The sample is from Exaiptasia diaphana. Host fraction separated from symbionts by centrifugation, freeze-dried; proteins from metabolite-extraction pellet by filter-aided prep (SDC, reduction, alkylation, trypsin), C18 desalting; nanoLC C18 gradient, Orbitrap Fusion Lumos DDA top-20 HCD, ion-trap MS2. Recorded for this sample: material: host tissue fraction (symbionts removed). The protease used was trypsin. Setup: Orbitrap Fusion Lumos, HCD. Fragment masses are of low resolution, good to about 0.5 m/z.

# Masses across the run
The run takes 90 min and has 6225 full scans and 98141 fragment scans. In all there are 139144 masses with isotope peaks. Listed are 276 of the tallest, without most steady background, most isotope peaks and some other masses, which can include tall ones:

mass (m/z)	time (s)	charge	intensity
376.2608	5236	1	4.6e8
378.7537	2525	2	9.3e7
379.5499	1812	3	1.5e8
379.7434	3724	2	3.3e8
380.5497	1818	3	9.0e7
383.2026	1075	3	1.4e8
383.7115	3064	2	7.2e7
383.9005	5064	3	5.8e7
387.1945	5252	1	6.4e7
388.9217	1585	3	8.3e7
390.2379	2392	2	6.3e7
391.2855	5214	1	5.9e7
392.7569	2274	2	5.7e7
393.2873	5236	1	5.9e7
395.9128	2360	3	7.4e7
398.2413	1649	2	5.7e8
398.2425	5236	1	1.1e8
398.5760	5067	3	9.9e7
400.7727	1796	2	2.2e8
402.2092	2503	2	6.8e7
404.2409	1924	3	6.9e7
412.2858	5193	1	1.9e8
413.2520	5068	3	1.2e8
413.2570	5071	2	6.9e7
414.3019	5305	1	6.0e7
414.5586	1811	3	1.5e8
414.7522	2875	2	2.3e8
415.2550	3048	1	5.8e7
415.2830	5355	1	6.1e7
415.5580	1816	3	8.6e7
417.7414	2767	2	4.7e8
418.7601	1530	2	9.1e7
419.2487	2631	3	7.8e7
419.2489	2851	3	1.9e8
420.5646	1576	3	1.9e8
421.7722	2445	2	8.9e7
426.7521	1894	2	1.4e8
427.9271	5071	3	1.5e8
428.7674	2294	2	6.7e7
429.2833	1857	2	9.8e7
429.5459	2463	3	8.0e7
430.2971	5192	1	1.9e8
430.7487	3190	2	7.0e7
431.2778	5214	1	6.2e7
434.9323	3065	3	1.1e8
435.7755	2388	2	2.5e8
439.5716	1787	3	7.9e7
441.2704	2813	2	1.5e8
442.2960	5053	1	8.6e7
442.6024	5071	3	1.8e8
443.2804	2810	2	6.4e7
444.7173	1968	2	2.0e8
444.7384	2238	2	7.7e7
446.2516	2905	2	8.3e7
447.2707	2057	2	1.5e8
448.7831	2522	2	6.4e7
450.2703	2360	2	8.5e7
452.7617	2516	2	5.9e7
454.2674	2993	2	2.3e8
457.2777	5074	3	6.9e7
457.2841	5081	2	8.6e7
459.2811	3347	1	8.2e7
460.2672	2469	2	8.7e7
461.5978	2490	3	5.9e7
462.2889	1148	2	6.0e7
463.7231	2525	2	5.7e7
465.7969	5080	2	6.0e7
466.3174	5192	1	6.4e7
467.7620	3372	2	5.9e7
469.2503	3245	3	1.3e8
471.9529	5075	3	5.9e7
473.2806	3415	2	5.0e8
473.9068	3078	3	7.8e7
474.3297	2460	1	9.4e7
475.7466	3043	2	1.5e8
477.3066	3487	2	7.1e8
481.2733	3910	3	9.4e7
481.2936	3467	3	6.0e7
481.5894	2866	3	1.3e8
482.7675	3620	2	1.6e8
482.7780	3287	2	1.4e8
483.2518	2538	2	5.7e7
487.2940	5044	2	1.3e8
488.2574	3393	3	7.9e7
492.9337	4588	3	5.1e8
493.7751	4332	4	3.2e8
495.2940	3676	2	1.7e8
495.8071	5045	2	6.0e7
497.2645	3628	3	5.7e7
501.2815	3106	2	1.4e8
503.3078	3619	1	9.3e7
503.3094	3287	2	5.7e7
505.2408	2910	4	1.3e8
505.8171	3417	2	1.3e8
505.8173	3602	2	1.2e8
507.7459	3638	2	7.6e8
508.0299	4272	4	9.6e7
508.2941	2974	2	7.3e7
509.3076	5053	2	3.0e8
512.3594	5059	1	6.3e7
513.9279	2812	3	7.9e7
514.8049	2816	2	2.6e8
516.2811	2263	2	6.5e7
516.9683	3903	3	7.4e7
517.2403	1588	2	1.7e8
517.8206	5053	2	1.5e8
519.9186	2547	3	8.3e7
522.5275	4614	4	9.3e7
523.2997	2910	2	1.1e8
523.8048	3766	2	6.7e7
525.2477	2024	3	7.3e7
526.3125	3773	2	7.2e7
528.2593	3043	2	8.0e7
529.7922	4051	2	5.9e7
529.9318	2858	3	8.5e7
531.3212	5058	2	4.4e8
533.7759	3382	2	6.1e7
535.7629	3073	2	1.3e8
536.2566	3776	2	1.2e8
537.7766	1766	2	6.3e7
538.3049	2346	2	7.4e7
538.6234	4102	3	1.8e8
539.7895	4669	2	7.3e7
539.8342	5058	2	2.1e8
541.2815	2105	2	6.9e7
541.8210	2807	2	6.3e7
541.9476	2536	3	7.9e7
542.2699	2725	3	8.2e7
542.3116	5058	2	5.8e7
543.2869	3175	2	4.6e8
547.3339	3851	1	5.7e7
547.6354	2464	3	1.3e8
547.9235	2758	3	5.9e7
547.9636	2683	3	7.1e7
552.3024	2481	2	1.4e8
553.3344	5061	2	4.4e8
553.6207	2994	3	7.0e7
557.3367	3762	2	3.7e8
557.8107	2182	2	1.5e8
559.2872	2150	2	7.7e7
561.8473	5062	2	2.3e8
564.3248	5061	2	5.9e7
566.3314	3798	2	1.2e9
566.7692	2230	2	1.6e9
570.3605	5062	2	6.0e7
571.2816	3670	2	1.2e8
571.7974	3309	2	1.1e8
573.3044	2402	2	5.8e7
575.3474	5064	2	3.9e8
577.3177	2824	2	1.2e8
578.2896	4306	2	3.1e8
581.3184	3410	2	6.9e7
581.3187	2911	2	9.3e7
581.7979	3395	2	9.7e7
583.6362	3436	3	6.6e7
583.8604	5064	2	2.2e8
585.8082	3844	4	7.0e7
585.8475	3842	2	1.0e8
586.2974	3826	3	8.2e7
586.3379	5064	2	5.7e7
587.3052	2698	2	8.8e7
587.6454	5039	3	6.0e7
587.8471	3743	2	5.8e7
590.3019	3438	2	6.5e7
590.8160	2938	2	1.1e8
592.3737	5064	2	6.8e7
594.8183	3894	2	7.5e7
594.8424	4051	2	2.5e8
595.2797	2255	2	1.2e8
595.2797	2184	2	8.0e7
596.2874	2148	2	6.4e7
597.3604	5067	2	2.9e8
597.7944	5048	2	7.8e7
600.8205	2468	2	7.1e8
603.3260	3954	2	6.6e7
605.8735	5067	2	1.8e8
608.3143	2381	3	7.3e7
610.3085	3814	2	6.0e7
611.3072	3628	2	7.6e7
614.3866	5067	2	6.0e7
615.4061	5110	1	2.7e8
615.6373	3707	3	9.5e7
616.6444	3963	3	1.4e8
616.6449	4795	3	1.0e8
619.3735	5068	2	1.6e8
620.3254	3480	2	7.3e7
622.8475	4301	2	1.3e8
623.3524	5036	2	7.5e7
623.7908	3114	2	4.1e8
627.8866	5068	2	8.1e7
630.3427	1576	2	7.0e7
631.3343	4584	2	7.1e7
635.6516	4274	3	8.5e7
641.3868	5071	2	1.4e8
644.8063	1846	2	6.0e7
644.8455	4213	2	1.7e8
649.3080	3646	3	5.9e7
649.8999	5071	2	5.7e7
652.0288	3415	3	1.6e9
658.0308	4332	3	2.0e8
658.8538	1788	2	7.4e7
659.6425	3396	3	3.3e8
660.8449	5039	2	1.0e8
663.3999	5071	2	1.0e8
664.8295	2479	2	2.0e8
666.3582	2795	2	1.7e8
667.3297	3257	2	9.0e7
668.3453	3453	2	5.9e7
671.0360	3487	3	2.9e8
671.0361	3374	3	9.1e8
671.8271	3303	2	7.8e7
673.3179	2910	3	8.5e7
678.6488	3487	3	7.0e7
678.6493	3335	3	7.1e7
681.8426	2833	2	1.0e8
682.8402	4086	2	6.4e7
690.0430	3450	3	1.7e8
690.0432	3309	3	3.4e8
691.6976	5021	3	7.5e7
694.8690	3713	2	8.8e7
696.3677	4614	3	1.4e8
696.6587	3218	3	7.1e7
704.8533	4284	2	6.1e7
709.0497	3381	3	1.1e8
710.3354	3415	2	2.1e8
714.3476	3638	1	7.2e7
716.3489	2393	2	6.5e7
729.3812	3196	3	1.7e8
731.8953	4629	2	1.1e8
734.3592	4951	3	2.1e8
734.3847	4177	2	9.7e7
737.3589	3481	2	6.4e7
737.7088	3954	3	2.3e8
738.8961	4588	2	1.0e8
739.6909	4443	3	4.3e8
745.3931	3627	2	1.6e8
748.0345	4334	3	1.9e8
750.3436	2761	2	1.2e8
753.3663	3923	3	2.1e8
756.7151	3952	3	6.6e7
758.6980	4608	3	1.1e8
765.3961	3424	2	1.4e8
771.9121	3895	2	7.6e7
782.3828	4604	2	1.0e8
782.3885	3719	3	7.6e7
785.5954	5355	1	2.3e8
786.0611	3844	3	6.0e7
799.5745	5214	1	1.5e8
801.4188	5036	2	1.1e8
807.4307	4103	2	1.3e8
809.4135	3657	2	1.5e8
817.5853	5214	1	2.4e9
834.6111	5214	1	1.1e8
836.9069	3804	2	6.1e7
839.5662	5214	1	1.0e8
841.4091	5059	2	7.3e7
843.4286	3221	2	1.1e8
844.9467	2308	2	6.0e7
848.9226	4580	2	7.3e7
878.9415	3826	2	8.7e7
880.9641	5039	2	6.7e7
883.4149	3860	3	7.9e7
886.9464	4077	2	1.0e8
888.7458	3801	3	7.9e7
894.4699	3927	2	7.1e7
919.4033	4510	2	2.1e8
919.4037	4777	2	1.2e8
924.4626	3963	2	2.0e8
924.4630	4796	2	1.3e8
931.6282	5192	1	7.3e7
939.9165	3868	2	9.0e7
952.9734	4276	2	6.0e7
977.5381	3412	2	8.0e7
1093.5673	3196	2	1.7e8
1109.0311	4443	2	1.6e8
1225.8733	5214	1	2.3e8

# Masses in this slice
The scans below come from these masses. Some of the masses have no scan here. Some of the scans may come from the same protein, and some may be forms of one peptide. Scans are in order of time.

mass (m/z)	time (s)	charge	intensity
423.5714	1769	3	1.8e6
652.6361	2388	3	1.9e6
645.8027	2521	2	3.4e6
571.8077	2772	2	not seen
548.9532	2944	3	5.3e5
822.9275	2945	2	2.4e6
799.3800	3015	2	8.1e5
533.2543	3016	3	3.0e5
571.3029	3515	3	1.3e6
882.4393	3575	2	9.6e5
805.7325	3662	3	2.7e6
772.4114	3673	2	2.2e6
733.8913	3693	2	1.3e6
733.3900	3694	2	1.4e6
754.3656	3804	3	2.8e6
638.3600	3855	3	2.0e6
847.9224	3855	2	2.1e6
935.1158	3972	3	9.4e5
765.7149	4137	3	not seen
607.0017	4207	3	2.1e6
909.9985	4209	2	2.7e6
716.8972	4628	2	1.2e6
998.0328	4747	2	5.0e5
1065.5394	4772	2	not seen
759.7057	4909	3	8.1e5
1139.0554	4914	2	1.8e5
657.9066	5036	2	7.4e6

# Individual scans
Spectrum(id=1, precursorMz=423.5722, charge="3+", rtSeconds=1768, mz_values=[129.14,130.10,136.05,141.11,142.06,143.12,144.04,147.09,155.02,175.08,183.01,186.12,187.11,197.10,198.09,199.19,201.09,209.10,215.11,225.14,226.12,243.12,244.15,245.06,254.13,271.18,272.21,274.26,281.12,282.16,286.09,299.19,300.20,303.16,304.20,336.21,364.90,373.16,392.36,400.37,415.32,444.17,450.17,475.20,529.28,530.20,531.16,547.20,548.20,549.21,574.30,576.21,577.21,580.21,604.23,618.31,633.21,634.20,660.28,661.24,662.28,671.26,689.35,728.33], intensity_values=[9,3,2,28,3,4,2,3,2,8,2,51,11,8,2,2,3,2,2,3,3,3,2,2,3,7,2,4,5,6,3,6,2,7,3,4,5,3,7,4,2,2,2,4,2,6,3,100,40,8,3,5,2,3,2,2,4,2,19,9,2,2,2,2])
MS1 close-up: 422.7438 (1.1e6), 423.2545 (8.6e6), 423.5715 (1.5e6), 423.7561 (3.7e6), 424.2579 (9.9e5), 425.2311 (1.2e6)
Peptide candidates:
1) QLEVAGPVGDKR: 0.99
Fragment assignments:
175.08	y1
303.16	y2
475.20	y4
574.30	y5
336.21	y6++
728.33	y7
186.12	b3++

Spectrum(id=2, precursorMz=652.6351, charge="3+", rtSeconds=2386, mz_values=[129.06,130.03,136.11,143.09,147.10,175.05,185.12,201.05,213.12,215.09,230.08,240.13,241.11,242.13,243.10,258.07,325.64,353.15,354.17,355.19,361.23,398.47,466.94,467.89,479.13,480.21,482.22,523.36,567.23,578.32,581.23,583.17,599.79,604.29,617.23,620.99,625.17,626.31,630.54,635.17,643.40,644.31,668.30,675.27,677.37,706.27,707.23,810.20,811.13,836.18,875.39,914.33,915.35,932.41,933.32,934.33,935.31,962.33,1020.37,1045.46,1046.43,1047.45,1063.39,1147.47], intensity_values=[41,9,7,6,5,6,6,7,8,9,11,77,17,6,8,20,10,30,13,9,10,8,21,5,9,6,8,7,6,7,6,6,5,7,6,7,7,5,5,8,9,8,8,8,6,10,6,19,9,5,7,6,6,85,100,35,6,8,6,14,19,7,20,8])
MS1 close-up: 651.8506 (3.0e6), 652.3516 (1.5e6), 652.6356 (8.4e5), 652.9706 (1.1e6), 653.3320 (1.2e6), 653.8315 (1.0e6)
Peptide candidates:
1) EEGGNFAIDSNSGQVSVDK picked at isotope +3: 0.25
2) EEGGN[+0.9840]FAIDSNSGQVSVDK picked at isotope +2: 0.15
Deamidation and a 13C precursor both add about 1 Da.
Fragment assignments for the leading candidate:
147.10	y1
361.23	y3
675.27	y6
353.15	b7++
129.06	y1-H2O
617.23	b6-NH3
466.94	y9++ or b9++
933.32	y9 or b9

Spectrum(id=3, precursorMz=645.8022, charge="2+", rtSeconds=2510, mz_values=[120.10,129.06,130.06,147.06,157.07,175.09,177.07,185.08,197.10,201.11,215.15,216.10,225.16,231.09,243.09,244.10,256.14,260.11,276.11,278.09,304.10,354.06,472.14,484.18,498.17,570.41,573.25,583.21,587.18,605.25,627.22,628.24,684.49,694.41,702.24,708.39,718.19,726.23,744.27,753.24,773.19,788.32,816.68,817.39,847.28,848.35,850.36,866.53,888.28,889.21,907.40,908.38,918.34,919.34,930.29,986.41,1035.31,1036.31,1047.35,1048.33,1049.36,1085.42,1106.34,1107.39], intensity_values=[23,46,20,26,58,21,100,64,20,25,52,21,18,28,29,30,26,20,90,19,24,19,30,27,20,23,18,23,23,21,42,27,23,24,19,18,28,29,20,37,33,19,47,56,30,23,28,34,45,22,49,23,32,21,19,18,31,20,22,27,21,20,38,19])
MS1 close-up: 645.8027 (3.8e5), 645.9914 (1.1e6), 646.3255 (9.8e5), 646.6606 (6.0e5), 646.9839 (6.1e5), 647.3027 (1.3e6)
Peptide candidates:
1) ALAFDADDGPNGK: 0.99
Fragment assignments:
147.06	y1
472.14	y5
587.18	y6
702.24	y7
773.19	y8
888.28	y9
1035.31	y10
1106.34	y11
185.08	b2
256.14	b3
129.06	y1-H2O
157.07	a2
120.10	F immonium
889.21	y9 13C
1036.31	y10 13C
1107.39	y11 13C

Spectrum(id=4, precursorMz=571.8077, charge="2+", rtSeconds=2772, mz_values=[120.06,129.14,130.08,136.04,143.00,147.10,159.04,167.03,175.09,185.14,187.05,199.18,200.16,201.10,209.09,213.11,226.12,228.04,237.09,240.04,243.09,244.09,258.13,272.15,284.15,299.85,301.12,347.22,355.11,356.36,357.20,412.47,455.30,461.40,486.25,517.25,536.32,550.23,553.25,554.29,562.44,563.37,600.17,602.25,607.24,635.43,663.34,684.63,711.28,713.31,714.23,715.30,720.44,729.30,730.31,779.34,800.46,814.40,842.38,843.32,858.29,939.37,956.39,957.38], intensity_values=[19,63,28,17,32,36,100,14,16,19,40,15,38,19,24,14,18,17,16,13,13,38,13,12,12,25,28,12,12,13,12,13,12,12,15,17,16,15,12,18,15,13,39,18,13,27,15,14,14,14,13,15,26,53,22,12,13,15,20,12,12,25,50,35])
Peptide candidates:
1) SVNIEENLPK: 0.99
Fragment assignments:
147.10	y1
244.09	y2
357.20	y3
600.17	y5
729.30	y6
842.38	y7
956.39	y8
187.05	b2
301.12	b3
226.12	y2-H2O
711.28	y6-H2O
939.37	y8-NH3
284.15	b3-NH3
159.04	a2
730.31	y6 13C
843.32	y7 13C
957.38	y8 13C

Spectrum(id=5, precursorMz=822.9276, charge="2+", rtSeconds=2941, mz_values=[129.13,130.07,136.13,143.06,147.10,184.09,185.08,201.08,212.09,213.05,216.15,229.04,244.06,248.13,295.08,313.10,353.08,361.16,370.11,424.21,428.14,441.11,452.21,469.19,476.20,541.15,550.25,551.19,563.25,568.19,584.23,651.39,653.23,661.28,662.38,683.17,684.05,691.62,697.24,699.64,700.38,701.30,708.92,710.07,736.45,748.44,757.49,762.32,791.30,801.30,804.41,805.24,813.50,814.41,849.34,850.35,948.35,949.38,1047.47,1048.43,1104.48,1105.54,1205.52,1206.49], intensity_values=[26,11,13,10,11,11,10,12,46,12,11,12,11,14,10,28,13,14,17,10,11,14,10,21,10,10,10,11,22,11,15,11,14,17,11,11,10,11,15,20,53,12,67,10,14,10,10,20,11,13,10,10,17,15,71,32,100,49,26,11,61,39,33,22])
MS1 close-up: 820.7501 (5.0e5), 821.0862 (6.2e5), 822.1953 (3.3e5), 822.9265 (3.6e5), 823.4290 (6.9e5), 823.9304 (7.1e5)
Peptide candidates:
1) IDPNTGVVSTNADLTK: 0.99
Fragment assignments:
147.10	y1
248.13	y2
361.16	y3
476.20	y4
661.28	y6
762.32	y7
849.34	y8
948.35	y9
1047.47	y10
1104.48	y11
1205.52	y12
708.92	y14++
229.04	b2
541.15	b5
697.24	b7
201.08	a2
850.35	y8 13C
949.38	y9 13C
1048.43	y10 13C
1105.54	y11 13C
1206.49	y12 13C

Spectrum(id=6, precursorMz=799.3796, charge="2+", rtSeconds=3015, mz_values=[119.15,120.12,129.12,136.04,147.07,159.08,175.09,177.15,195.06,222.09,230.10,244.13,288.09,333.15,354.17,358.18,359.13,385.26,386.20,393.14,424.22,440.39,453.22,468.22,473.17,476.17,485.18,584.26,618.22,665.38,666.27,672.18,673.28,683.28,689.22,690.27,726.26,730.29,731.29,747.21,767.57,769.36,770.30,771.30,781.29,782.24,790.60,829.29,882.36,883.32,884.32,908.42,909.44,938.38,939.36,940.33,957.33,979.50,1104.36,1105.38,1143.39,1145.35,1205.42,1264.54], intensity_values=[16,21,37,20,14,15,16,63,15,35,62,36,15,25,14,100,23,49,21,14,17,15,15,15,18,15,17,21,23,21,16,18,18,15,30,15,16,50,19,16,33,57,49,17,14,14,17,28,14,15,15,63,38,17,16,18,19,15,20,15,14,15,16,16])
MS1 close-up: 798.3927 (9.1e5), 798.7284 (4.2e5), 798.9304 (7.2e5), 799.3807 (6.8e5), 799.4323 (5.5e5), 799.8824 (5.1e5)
Peptide candidates:
1) TQYTFQVGAEDPGGK: 0.99
Fragment assignments:
147.07	y1
358.18	y4
473.17	y5
673.28	y7
730.29	y8
829.29	y9
957.33	y10
1104.36	y11
1205.42	y12
230.10	b2
393.14	b3
769.36	b6
129.12	y1-H2O
244.13	y3-NH3
584.26	y6-H2O
476.17	b4-H2O
908.42	b8-NH3
979.50	b9-NH3
790.60	p-H2O++
120.12	F immonium
136.04	Y immonium
359.13	y4 13C
731.29	y8 13C
909.44	b8-NH3 13C
1105.38	y11 13C

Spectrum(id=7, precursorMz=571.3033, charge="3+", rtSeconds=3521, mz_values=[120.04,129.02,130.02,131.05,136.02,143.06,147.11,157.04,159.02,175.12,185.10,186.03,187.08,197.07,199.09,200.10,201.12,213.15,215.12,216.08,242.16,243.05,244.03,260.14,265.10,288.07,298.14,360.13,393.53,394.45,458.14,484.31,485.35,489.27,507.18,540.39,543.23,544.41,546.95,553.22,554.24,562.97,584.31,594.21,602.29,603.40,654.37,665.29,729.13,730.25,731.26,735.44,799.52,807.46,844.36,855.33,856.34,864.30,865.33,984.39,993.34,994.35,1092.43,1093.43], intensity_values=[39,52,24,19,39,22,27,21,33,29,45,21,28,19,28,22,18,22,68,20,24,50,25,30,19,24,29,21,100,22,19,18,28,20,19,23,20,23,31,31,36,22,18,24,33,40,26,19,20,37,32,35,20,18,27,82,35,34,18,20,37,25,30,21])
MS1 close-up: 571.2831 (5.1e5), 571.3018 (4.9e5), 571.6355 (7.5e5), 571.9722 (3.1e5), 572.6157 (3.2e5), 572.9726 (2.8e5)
Peptide candidates:
1) LEYTIVEGNVGDKFK: 0.99
Fragment assignments:
147.11	y1
594.21	y5
807.46	y7
864.30	y8
993.34	y9
1092.43	y10
546.95	y10++
603.40	y11++
735.44	y13++
243.05	b2
507.18	b4
129.02	y1-H2O
602.29	b5-H2O
215.12	a2
120.04	F immonium
136.02	Y immonium
865.33	y8 13C
994.35	y9 13C
1093.43	y10 13C

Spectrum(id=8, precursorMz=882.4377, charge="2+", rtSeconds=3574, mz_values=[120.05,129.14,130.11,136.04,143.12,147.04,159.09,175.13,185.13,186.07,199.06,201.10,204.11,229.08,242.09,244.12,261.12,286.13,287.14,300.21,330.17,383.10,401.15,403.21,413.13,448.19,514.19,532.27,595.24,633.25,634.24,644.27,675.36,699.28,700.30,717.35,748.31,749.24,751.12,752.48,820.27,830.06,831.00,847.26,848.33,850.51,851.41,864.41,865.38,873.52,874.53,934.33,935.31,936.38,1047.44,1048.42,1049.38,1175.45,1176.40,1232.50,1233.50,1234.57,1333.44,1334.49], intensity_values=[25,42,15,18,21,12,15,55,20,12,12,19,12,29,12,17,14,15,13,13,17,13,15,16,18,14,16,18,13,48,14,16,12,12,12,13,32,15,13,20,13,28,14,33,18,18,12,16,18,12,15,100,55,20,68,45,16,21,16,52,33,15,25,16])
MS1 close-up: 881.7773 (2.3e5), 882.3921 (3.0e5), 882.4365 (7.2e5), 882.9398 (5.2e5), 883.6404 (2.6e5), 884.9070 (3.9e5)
Peptide candidates:
1) IDTTTGQLSVDTELDR: 0.99
Fragment assignments:
175.13	y1
403.21	y3
633.25	y5
748.31	y6
847.26	y7
934.33	y8
1047.44	y9
1175.45	y10
1232.50	y11
1333.44	y12
229.08	b2
330.17	b3
717.35	b7
413.13	b4-H2O
699.28	b7-H2O
700.30	b7-NH3
201.10	a2
514.19	b5-H2O or y4-H2O
532.27	y4 or b5
873.52	p-H2O++
634.24	y5 13C
749.24	y6 13C
848.33	y7 13C
935.31	y8 13C
1048.42	y9 13C
1176.40	y10 13C
1233.50	y11 13C
1334.49	y12 13C

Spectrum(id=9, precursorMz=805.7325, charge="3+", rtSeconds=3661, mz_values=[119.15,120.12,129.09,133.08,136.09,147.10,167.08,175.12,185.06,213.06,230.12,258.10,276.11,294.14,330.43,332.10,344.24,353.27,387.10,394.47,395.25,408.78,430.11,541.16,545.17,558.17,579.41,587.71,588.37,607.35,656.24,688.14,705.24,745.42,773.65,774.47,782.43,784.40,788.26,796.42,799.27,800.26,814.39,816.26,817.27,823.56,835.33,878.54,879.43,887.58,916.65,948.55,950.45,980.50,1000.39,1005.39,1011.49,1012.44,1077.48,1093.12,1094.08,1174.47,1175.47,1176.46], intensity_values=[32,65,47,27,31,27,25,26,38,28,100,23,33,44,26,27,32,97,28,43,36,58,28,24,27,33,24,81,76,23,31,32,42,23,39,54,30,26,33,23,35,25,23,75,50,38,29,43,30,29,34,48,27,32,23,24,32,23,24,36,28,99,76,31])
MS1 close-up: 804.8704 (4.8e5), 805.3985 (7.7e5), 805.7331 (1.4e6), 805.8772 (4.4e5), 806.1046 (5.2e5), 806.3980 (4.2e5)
Peptide candidates:
1) TQYTFQVGAEDPGGKNNFVSVR picked at isotope +1: 0.99
Fragment assignments:
175.12	y1
607.35	y5
835.33	y7
1077.48	y10
1174.47	y11
587.71	y11++
745.42	y14++
823.56	y16++
887.58	y17++
1011.49	y19++
1093.12	y20++
230.12	b2
814.39	y16-H2O++
213.06	b2-NH3
120.12	F immonium
136.09	Y immonium
1175.47	y11 13C

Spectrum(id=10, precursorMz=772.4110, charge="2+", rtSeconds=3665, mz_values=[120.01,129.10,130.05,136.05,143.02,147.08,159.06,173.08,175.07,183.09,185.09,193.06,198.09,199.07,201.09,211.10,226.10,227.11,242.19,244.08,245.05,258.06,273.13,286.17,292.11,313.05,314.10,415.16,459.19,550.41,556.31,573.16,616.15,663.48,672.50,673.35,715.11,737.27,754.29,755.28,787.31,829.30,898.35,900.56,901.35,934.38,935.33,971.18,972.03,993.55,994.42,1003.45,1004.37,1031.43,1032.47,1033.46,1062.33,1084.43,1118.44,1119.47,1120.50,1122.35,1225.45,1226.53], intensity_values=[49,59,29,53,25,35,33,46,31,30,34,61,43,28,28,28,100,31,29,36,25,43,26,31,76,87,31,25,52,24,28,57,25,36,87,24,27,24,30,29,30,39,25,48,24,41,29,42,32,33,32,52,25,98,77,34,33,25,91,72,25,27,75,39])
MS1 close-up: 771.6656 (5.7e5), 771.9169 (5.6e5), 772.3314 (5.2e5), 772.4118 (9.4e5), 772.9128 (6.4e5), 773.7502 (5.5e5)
Peptide candidates:
1) SLPQSPFTINPNTK: 0.99
Fragment assignments:
147.08	y1
459.19	y4
573.16	y5
787.31	y7
934.38	y8
1031.43	y9
1118.44	y10
672.50	y12++
201.09	b2
183.09	b2-H2O
173.08	a2
120.01	F immonium
935.33	y8 13C
1032.47	y9 13C
1119.47	y10 13C

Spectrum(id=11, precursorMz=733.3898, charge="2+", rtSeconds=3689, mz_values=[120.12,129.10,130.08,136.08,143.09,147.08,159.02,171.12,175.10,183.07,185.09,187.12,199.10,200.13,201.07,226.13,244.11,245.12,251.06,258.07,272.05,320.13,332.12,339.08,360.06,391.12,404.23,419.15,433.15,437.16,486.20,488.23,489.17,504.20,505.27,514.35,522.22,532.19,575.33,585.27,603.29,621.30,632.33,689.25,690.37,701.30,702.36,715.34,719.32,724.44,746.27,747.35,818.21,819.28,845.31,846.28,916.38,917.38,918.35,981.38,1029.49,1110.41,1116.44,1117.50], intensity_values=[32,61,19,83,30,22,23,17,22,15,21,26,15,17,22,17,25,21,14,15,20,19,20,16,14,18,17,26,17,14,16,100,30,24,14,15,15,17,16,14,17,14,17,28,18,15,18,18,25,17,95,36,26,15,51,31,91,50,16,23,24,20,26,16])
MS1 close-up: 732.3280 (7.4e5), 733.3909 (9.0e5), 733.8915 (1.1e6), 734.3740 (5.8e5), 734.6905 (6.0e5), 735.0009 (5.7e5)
Peptide candidates:
1) VSYSIAVGGGSPPFK: 0.99
Fragment assignments:
147.08	y1
391.12	y3
488.23	y4
575.33	y5
632.33	y6
689.25	y7
746.27	y8
845.31	y9
916.38	y10
1029.49	y11
1116.44	y12
187.12	b2
437.16	b4
621.30	b6
129.10	y1-H2O
332.12	b3-H2O
419.15	b4-H2O
532.19	b5-H2O
603.29	b6-H2O
702.36	b7-H2O
159.02	a2
522.22	a5
724.44	p-H2O++
120.12	F immonium
136.08	Y immonium
489.17	y4 13C
747.35	y8 13C
846.28	y9 13C
917.38	y10 13C
1117.50	y12 13C

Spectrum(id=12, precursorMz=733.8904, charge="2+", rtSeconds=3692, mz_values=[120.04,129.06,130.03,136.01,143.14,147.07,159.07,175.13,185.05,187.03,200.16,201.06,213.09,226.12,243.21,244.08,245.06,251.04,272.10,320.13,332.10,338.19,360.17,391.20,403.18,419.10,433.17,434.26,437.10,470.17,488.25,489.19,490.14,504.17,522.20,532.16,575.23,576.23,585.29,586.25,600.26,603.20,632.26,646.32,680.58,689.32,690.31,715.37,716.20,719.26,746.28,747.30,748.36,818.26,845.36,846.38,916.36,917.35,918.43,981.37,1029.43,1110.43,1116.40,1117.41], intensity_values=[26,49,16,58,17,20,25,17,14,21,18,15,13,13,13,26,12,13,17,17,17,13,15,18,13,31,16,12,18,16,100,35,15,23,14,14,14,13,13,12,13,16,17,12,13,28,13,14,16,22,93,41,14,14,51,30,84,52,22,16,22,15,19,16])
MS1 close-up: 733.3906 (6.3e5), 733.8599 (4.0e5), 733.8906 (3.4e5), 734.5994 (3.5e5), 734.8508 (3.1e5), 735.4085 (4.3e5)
Peptide candidates:
1) VSYSIAVGGGSPPFK picked at isotope +1: 0.99
Fragment assignments:
147.07	y1
391.20	y3
488.25	y4
575.23	y5
632.26	y6
689.32	y7
746.28	y8
845.36	y9
916.36	y10
1029.43	y11
1116.40	y12
187.03	b2
437.10	b4
129.06	y1-H2O
470.17	y4-H2O
332.10	b3-H2O
419.10	b4-H2O
532.16	b5-H2O
603.20	b6-H2O
159.07	a2
522.20	a5
120.04	F immonium
136.01	Y immonium
489.19	y4 13C
690.31	y7 13C
747.30	y8 13C
846.38	y9 13C
917.35	y10 13C
1117.41	y12 13C

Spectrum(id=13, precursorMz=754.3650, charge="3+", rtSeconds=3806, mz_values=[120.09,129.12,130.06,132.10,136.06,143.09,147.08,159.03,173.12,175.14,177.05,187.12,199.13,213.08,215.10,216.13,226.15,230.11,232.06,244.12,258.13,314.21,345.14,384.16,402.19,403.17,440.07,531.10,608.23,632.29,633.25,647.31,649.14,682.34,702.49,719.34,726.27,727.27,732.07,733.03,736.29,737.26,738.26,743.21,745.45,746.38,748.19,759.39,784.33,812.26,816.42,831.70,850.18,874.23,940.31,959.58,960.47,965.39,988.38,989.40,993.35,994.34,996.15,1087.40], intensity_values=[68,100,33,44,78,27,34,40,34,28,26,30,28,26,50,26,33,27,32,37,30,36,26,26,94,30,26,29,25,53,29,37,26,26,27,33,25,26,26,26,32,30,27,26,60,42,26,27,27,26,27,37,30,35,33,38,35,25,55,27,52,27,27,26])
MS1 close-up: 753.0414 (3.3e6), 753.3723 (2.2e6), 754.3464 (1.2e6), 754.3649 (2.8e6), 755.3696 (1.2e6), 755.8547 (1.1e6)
Peptide candidates:
1) [+57.0215]-FKDNSYQFSVNEITEPGTK: 0.55
2) FKD[+57.0215]NSYQFSVNEITEPGTK: 0.10
Positional isomers that this scan does not fully resolve.
Fragment assignments for the leading candidate:
147.08	y1
402.19	y4
531.10	y5
632.29	y6
745.45	y7
874.23	y8
988.38	y9
850.18	y15++
965.39	y17++
649.14	b5
812.26	b6
940.31	b7
129.12	y1-H2O
230.11	y2-H2O
384.16	y4-H2O
727.27	y7-H2O
177.05	a1
784.33	a6
1087.40	b8 or y10
120.09	F immonium
136.06	Y immonium
403.17	y4 13C
633.25	y6 13C
989.40	y9 13C

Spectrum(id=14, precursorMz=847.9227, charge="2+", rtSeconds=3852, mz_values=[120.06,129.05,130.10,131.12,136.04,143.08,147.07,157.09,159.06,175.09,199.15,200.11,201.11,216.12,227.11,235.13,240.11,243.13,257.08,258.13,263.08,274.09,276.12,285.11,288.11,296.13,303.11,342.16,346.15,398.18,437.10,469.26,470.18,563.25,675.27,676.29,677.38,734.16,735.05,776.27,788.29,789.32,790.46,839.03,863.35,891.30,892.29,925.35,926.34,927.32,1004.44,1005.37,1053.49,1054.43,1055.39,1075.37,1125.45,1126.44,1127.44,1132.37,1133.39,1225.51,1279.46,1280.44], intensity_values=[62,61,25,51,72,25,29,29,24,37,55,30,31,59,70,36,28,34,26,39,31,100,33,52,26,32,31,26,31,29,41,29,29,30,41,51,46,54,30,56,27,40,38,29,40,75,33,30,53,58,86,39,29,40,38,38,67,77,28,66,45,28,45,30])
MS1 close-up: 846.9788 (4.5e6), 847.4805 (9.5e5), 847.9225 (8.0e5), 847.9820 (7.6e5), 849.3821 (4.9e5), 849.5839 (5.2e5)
Peptide candidates:
1) SQSLFQIDSNTGEIR: 0.99
Fragment assignments:
175.09	y1
288.11	y2
776.27	y7
891.30	y8
1004.44	y9
1132.37	y10
1279.46	y11
216.12	b2
303.11	b3
563.25	b5
157.09	y1-H2O
285.11	b3-H2O
398.18	b4-H2O
839.03	p-H2O++
120.06	F immonium
892.29	y8 13C
1005.37	y9 13C
1133.39	y10 13C
1280.44	y11 13C

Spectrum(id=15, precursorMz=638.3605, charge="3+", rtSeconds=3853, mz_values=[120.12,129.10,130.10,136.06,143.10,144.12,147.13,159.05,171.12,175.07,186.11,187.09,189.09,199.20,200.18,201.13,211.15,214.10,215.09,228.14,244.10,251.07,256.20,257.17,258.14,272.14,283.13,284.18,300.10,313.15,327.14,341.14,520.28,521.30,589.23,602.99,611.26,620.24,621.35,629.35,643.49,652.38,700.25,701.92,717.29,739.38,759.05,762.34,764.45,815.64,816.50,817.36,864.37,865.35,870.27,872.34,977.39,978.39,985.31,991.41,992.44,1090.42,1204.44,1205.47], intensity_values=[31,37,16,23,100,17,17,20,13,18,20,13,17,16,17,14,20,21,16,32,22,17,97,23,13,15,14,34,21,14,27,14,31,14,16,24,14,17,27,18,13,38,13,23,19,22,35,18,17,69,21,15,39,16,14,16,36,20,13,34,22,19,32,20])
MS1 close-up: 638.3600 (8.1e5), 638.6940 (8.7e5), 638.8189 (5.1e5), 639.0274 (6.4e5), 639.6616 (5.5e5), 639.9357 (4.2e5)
Peptide candidates:
1) [+57.0215]-LIINVVNVNDNKPTFR: 0.80
Fragment assignments:
175.07	y1
520.28	y4
762.34	y6
991.41	y8
1090.42	y9
1204.44	y10
602.99	y10++
652.38	y11++
701.92	y12++
759.05	y13++
815.64	y14++
872.34	y15++
171.12	b1
284.18	b2
870.27	b15++
143.10	a1
256.20	a2
120.12	F immonium
521.30	y4 13C
992.44	y8 13C
1205.47	y10 13C

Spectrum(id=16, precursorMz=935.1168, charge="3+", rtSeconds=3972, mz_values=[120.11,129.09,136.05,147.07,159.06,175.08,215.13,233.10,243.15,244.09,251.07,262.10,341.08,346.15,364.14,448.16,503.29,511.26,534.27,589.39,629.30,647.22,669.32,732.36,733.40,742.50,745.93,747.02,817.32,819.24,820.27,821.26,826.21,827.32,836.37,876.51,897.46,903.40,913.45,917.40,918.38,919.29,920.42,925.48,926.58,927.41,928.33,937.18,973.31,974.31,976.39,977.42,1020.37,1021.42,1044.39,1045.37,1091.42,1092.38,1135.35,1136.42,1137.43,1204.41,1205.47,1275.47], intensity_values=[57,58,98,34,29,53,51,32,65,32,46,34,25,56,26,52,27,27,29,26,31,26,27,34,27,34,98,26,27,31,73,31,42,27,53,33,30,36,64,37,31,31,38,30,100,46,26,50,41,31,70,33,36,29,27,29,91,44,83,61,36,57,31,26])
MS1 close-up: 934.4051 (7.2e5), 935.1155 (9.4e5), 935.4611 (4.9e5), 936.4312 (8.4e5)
Peptide candidates:
1) YSLFPNKEEGGNFAIDSNSGQVSVDK picked at isotope +1: 0.98
Fragment assignments:
147.07	y1
262.10	y2
448.16	y4
732.36	y7
1020.37	y10
1135.35	y11
251.07	b2
364.14	b3
511.26	b4
742.50	b13++
129.09	y1-H2O
819.24	y8 or y16++
120.11	F immonium
136.05	Y immonium
1021.42	y10 13C
1136.42	y11 13C

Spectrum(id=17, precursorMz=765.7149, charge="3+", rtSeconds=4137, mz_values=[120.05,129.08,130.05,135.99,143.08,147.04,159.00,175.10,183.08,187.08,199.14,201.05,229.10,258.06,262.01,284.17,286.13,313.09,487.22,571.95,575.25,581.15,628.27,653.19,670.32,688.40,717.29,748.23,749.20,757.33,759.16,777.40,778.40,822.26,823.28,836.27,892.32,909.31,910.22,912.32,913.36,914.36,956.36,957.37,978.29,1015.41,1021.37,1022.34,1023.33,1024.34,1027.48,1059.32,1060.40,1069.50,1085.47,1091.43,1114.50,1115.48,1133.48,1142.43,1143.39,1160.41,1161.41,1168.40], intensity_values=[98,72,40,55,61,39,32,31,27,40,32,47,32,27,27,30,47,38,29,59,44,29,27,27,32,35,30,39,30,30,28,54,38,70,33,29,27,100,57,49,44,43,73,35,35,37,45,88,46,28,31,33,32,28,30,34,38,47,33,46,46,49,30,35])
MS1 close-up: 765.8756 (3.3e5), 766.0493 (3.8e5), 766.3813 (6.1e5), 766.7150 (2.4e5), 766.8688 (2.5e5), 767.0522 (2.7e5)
Peptide candidates:
1) KGTPNGDLEFTILSGNNGDAFK: 0.99
Fragment assignments:
147.04	y1
183.08	y3++
822.26	y8
909.31	y9
1022.34	y10
956.36	y18++
912.32	b9
1059.32	b10
1160.41	b11
581.15	b11++
892.32	y9-NH3
653.19	b7-NH3
628.27	b12-H2O++
120.05	F immonium
823.28	y8 13C
910.22	y9 13C
1023.33	y10 13C
1161.41	b11 13C

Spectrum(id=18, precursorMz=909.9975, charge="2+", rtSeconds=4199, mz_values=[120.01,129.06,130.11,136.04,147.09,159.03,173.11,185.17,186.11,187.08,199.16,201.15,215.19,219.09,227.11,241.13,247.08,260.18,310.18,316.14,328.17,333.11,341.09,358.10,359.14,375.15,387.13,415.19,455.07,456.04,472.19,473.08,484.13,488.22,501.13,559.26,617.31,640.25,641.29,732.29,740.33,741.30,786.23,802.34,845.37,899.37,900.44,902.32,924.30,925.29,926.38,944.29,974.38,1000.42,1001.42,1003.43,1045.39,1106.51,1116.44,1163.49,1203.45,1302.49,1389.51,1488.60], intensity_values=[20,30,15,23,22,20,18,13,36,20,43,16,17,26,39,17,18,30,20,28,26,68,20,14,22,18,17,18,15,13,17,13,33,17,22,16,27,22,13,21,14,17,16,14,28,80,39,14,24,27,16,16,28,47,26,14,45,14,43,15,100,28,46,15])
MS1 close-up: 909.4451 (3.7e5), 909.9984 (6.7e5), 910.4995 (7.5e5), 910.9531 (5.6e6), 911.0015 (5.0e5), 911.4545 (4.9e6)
Peptide candidates:
1) IITVDNYTPQDSLVIK: 0.99
Fragment assignments:
147.09	y1
260.18	y2
359.14	y3
472.19	y4
559.26	y5
899.37	y8
1000.42	y9
1163.49	y10
227.11	b2
328.17	b3
129.06	y1-H2O
310.18	b3-H2O
902.32	b8-H2O
199.16	a2
802.34	b7-NH3 or y7
136.04	Y immonium
900.44	y8 13C
1001.42	y9 13C

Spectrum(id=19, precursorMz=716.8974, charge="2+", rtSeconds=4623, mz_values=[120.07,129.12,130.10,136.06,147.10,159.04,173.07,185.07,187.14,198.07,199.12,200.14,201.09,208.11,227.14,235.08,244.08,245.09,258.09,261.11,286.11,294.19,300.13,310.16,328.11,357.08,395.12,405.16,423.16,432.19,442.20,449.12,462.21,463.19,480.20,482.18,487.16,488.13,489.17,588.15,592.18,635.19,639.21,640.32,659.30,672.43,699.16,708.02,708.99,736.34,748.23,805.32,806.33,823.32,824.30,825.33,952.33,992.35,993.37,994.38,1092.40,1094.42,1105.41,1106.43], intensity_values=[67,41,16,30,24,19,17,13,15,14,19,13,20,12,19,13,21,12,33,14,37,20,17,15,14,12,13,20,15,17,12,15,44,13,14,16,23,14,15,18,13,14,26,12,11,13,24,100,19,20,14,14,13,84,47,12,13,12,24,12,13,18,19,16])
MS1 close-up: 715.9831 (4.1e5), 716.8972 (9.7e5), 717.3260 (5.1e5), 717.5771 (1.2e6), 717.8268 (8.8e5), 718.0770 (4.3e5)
Peptide candidates:
1) QPLTGIPSPFTFK: 0.95
Fragment assignments:
147.10	y1
294.19	y2
395.12	y3
639.21	y5
823.32	y7
993.37	y9
1094.42	y10
129.12	y1-H2O
805.32	y7-H2O
208.11	b2-H2O
423.16	b4-NH3
480.20	b5-NH3
592.18	b6-H2O
198.07	a2
708.02	p-H2O++
120.07	F immonium
640.32	y5 13C
824.30	y7 13C
994.38	y9 13C

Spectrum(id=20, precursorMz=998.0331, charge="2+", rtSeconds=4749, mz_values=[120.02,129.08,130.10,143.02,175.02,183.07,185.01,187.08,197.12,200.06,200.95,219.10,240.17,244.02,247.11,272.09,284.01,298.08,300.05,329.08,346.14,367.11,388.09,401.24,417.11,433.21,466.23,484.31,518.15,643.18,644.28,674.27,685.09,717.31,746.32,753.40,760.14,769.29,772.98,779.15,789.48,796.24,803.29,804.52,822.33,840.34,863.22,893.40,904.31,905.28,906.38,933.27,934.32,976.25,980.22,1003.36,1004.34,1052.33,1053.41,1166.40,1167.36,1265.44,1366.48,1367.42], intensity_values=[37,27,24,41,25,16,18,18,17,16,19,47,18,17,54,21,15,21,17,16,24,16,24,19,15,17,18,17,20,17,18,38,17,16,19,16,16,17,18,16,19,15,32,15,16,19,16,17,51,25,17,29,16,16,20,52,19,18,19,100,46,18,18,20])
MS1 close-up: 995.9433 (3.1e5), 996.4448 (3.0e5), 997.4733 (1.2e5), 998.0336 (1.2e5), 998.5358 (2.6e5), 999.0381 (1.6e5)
Peptide candidates:
1) FVVSPVTVYVTEGVTAGNR: 0.99
Fragment assignments:
175.02	y1
417.11	y4
518.15	y5
674.27	y7
803.29	y8
904.31	y9
1003.36	y10
1166.40	y11
1265.44	y12
1366.48	y13
247.11	b2
433.21	b4
272.09	y2-NH3
219.10	a2
329.08	y3-NH3 or b3-NH3
346.14	b3 or y3
905.28	y9 13C
1004.34	y10 13C
1167.36	y11 13C

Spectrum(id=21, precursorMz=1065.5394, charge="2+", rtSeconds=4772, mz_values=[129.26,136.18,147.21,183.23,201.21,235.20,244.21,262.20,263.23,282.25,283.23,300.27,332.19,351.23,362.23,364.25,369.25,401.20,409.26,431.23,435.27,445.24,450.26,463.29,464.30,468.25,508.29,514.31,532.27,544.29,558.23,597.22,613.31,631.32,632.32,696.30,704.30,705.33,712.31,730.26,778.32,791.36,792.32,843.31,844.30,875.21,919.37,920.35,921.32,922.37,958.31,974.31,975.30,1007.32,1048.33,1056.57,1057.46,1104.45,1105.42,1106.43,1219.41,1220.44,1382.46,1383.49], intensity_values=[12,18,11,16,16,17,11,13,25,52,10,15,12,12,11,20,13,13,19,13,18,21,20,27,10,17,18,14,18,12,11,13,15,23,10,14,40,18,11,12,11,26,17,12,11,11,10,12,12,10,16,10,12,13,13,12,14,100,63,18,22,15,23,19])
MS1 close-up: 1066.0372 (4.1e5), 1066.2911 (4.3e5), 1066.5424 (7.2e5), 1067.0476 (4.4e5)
Peptide candidates:
1) VTVYVSVYDPSESPVVFDK: 0.99
Fragment assignments:
147.21	y1
262.20	y2
409.26	y3
508.29	y4
704.30	y6
791.36	y7
920.35	y8
1007.32	y9
1104.45	y10
1219.41	y11
1382.46	y12
201.21	b2
300.27	b3
463.29	b4
282.25	b3-H2O
445.24	b4-H2O
544.29	b5-H2O
631.32	b6-H2O
730.26	b7-H2O
435.27	a4
1056.57	p-H2O++
136.18	Y immonium
464.30	b4 13C
632.32	b6-H2O 13C
705.33	y6 13C
792.32	y7 13C
1105.42	y10 13C
1220.44	y11 13C
1383.49	y12 13C

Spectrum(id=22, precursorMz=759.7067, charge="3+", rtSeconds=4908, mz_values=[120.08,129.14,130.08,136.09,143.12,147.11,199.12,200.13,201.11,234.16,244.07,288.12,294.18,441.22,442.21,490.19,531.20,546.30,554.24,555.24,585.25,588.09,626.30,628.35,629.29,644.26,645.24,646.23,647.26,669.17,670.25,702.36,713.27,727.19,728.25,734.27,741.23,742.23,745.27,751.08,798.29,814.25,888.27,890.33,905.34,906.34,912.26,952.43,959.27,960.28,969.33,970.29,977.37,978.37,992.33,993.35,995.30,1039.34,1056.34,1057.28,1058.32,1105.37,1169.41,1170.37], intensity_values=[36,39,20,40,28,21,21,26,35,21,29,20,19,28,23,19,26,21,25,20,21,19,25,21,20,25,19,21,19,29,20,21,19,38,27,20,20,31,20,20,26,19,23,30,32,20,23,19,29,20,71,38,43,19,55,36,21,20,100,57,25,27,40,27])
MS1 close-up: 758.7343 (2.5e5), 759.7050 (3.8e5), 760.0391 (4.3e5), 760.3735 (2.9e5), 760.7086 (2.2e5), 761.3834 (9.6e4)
Peptide candidates:
1) AATSEALTYSIISGNEDLM[+15.9949]FK: 0.99
Fragment assignments:
147.11	y1
294.18	y2
441.22	y3
554.24	y4
669.17	y5
798.29	y6
912.26	y7
969.33	y8
1056.34	y9
1169.41	y10
585.25	y10++
143.12	b2
244.07	b3
531.20	b6
644.26	b7
745.27	b8
995.30	b10
992.33	b19++
129.14	y1-H2O
952.43	y8-NH3
1039.34	y9-NH3
626.30	b7-H2O
890.33	b9-H2O
120.08	F immonium
136.09	Y immonium
970.29	y8 13C
1057.28	y9 13C
1170.37	y10 13C

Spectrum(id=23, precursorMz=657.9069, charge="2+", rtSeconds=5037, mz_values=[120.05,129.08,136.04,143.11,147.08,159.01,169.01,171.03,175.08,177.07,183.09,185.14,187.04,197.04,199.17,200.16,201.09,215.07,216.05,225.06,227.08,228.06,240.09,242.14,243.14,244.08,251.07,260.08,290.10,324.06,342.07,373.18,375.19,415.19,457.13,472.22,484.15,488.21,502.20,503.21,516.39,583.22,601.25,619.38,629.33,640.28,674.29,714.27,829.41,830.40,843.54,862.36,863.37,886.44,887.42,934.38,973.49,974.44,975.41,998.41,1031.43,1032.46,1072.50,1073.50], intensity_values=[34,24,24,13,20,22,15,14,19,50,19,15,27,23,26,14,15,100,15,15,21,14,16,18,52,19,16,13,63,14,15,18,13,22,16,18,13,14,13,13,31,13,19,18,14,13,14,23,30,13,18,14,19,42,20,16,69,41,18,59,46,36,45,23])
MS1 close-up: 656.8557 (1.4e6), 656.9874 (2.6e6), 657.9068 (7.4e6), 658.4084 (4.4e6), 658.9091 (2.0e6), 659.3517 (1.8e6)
Peptide candidates:
1) EIVSGPLFVIIK: 0.99
Fragment assignments:
147.08	y1
260.08	y2
373.18	y3
472.22	y4
619.38	y5
829.41	y7
415.19	y7++
886.44	y8
973.49	y9
1072.50	y10
243.14	b2
342.07	b3
583.22	b6
129.08	y1-H2O
242.14	y2-H2O
601.25	y5-H2O
225.06	b2-H2O
324.06	b3-H2O
215.07	a2
120.05	F immonium
830.40	y7 13C
887.42	y8 13C
974.44	y9 13C
1073.50	y10 13C

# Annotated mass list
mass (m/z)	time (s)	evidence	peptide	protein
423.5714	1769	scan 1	QLEVAGPVGDKR	Uncharacterized protein (A0A913X7I8)
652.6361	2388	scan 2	EEGGNFAIDSNSGQVSVDK picked at isotope +3 (only a guess)	Uncharacterized protein (A0A913X7I8), if the peptide is right
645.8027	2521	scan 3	ALAFDADDGPNGK	Uncharacterized protein (A0A913X7I8)
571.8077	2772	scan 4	SVNIEENLPK	Uncharacterized protein (A0A913X7I8)
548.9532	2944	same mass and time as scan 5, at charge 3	IDPNTGVVSTNADLTK	Uncharacterized protein (A0A913X7I8)
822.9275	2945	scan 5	IDPNTGVVSTNADLTK	Uncharacterized protein (A0A913X7I8)
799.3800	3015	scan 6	TQYTFQVGAEDPGGK	Uncharacterized protein (A0A913X7I8)
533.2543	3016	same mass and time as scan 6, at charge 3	TQYTFQVGAEDPGGK	Uncharacterized protein (A0A913X7I8)
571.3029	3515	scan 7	LEYTIVEGNVGDKFK	Uncharacterized protein (A0A913X7I8)
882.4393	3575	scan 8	IDTTTGQLSVDTELDR	Uncharacterized protein (A0A913X7I8)
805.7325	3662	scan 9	TQYTFQVGAEDPGGKNNFVSVR picked at isotope +1	Uncharacterized protein (A0A913X7I8)
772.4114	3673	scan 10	SLPQSPFTINPNTK	Uncharacterized protein (A0A913X7I8)
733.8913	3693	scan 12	VSYSIAVGGGSPPFK picked at isotope +1	Uncharacterized protein (A0A913X7I8)
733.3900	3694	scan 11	VSYSIAVGGGSPPFK	Uncharacterized protein (A0A913X7I8)
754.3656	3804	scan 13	[+57.0215]-FKDNSYQFSVNEITEPGTK (uncertain)	Uncharacterized protein (A0A913X7I8), if the peptide is right
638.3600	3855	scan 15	[+57.0215]-LIINVVNVNDNKPTFR (uncertain)	Uncharacterized protein (A0A913X7I8), if the peptide is right
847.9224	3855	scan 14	SQSLFQIDSNTGEIR	Uncharacterized protein (A0A913X7I8)
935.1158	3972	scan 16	YSLFPNKEEGGNFAIDSNSGQVSVDK picked at isotope +1	Uncharacterized protein (A0A913X7I8)
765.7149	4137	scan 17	KGTPNGDLEFTILSGNNGDAFK	Uncharacterized protein (A0A913X7I8)
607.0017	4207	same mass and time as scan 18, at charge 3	IITVDNYTPQDSLVIK	Uncharacterized protein (A0A913X7I8)
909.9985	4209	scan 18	IITVDNYTPQDSLVIK	Uncharacterized protein (A0A913X7I8)
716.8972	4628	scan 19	QPLTGIPSPFTFK	Uncharacterized protein (A0A913X7I8)
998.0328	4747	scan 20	FVVSPVTVYVTEGVTAGNR	Uncharacterized protein (A0A913X7I8)
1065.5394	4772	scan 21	VTVYVSVYDPSESPVVFDK	Uncharacterized protein (A0A913X7I8)
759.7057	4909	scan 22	AATSEALTYSIISGNEDLM[+15.9949]FK	Uncharacterized protein (A0A913X7I8)
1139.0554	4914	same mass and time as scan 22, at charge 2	AATSEALTYSIISGNEDLM[+15.9949]FK	Uncharacterized protein (A0A913X7I8)
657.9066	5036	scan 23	EIVSGPLFVIIK	Uncharacterized protein (A0A913X7I8)

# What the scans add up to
- Scans 1, 3, 4, 5, 6, 7, 8, 9, 10, 11, 12, 14, 16, 17, 18, 19, 20, 21, 22 and 23: 19 peptides of Uncharacterized protein (A0A913X7I8). These scans cover residues 975-993, 1106-1149, 1356-1371, 1441-1462, 1516-1534, 1540-1560, 1679-1691, 1865-1890, 1958-1972, 2070-2095, 2200-2221, 2241-2250, 2279-2293, 2304-2315 and 2398-2413 of its 4367 residues. Scans 2, 13 and 15 may belong here too.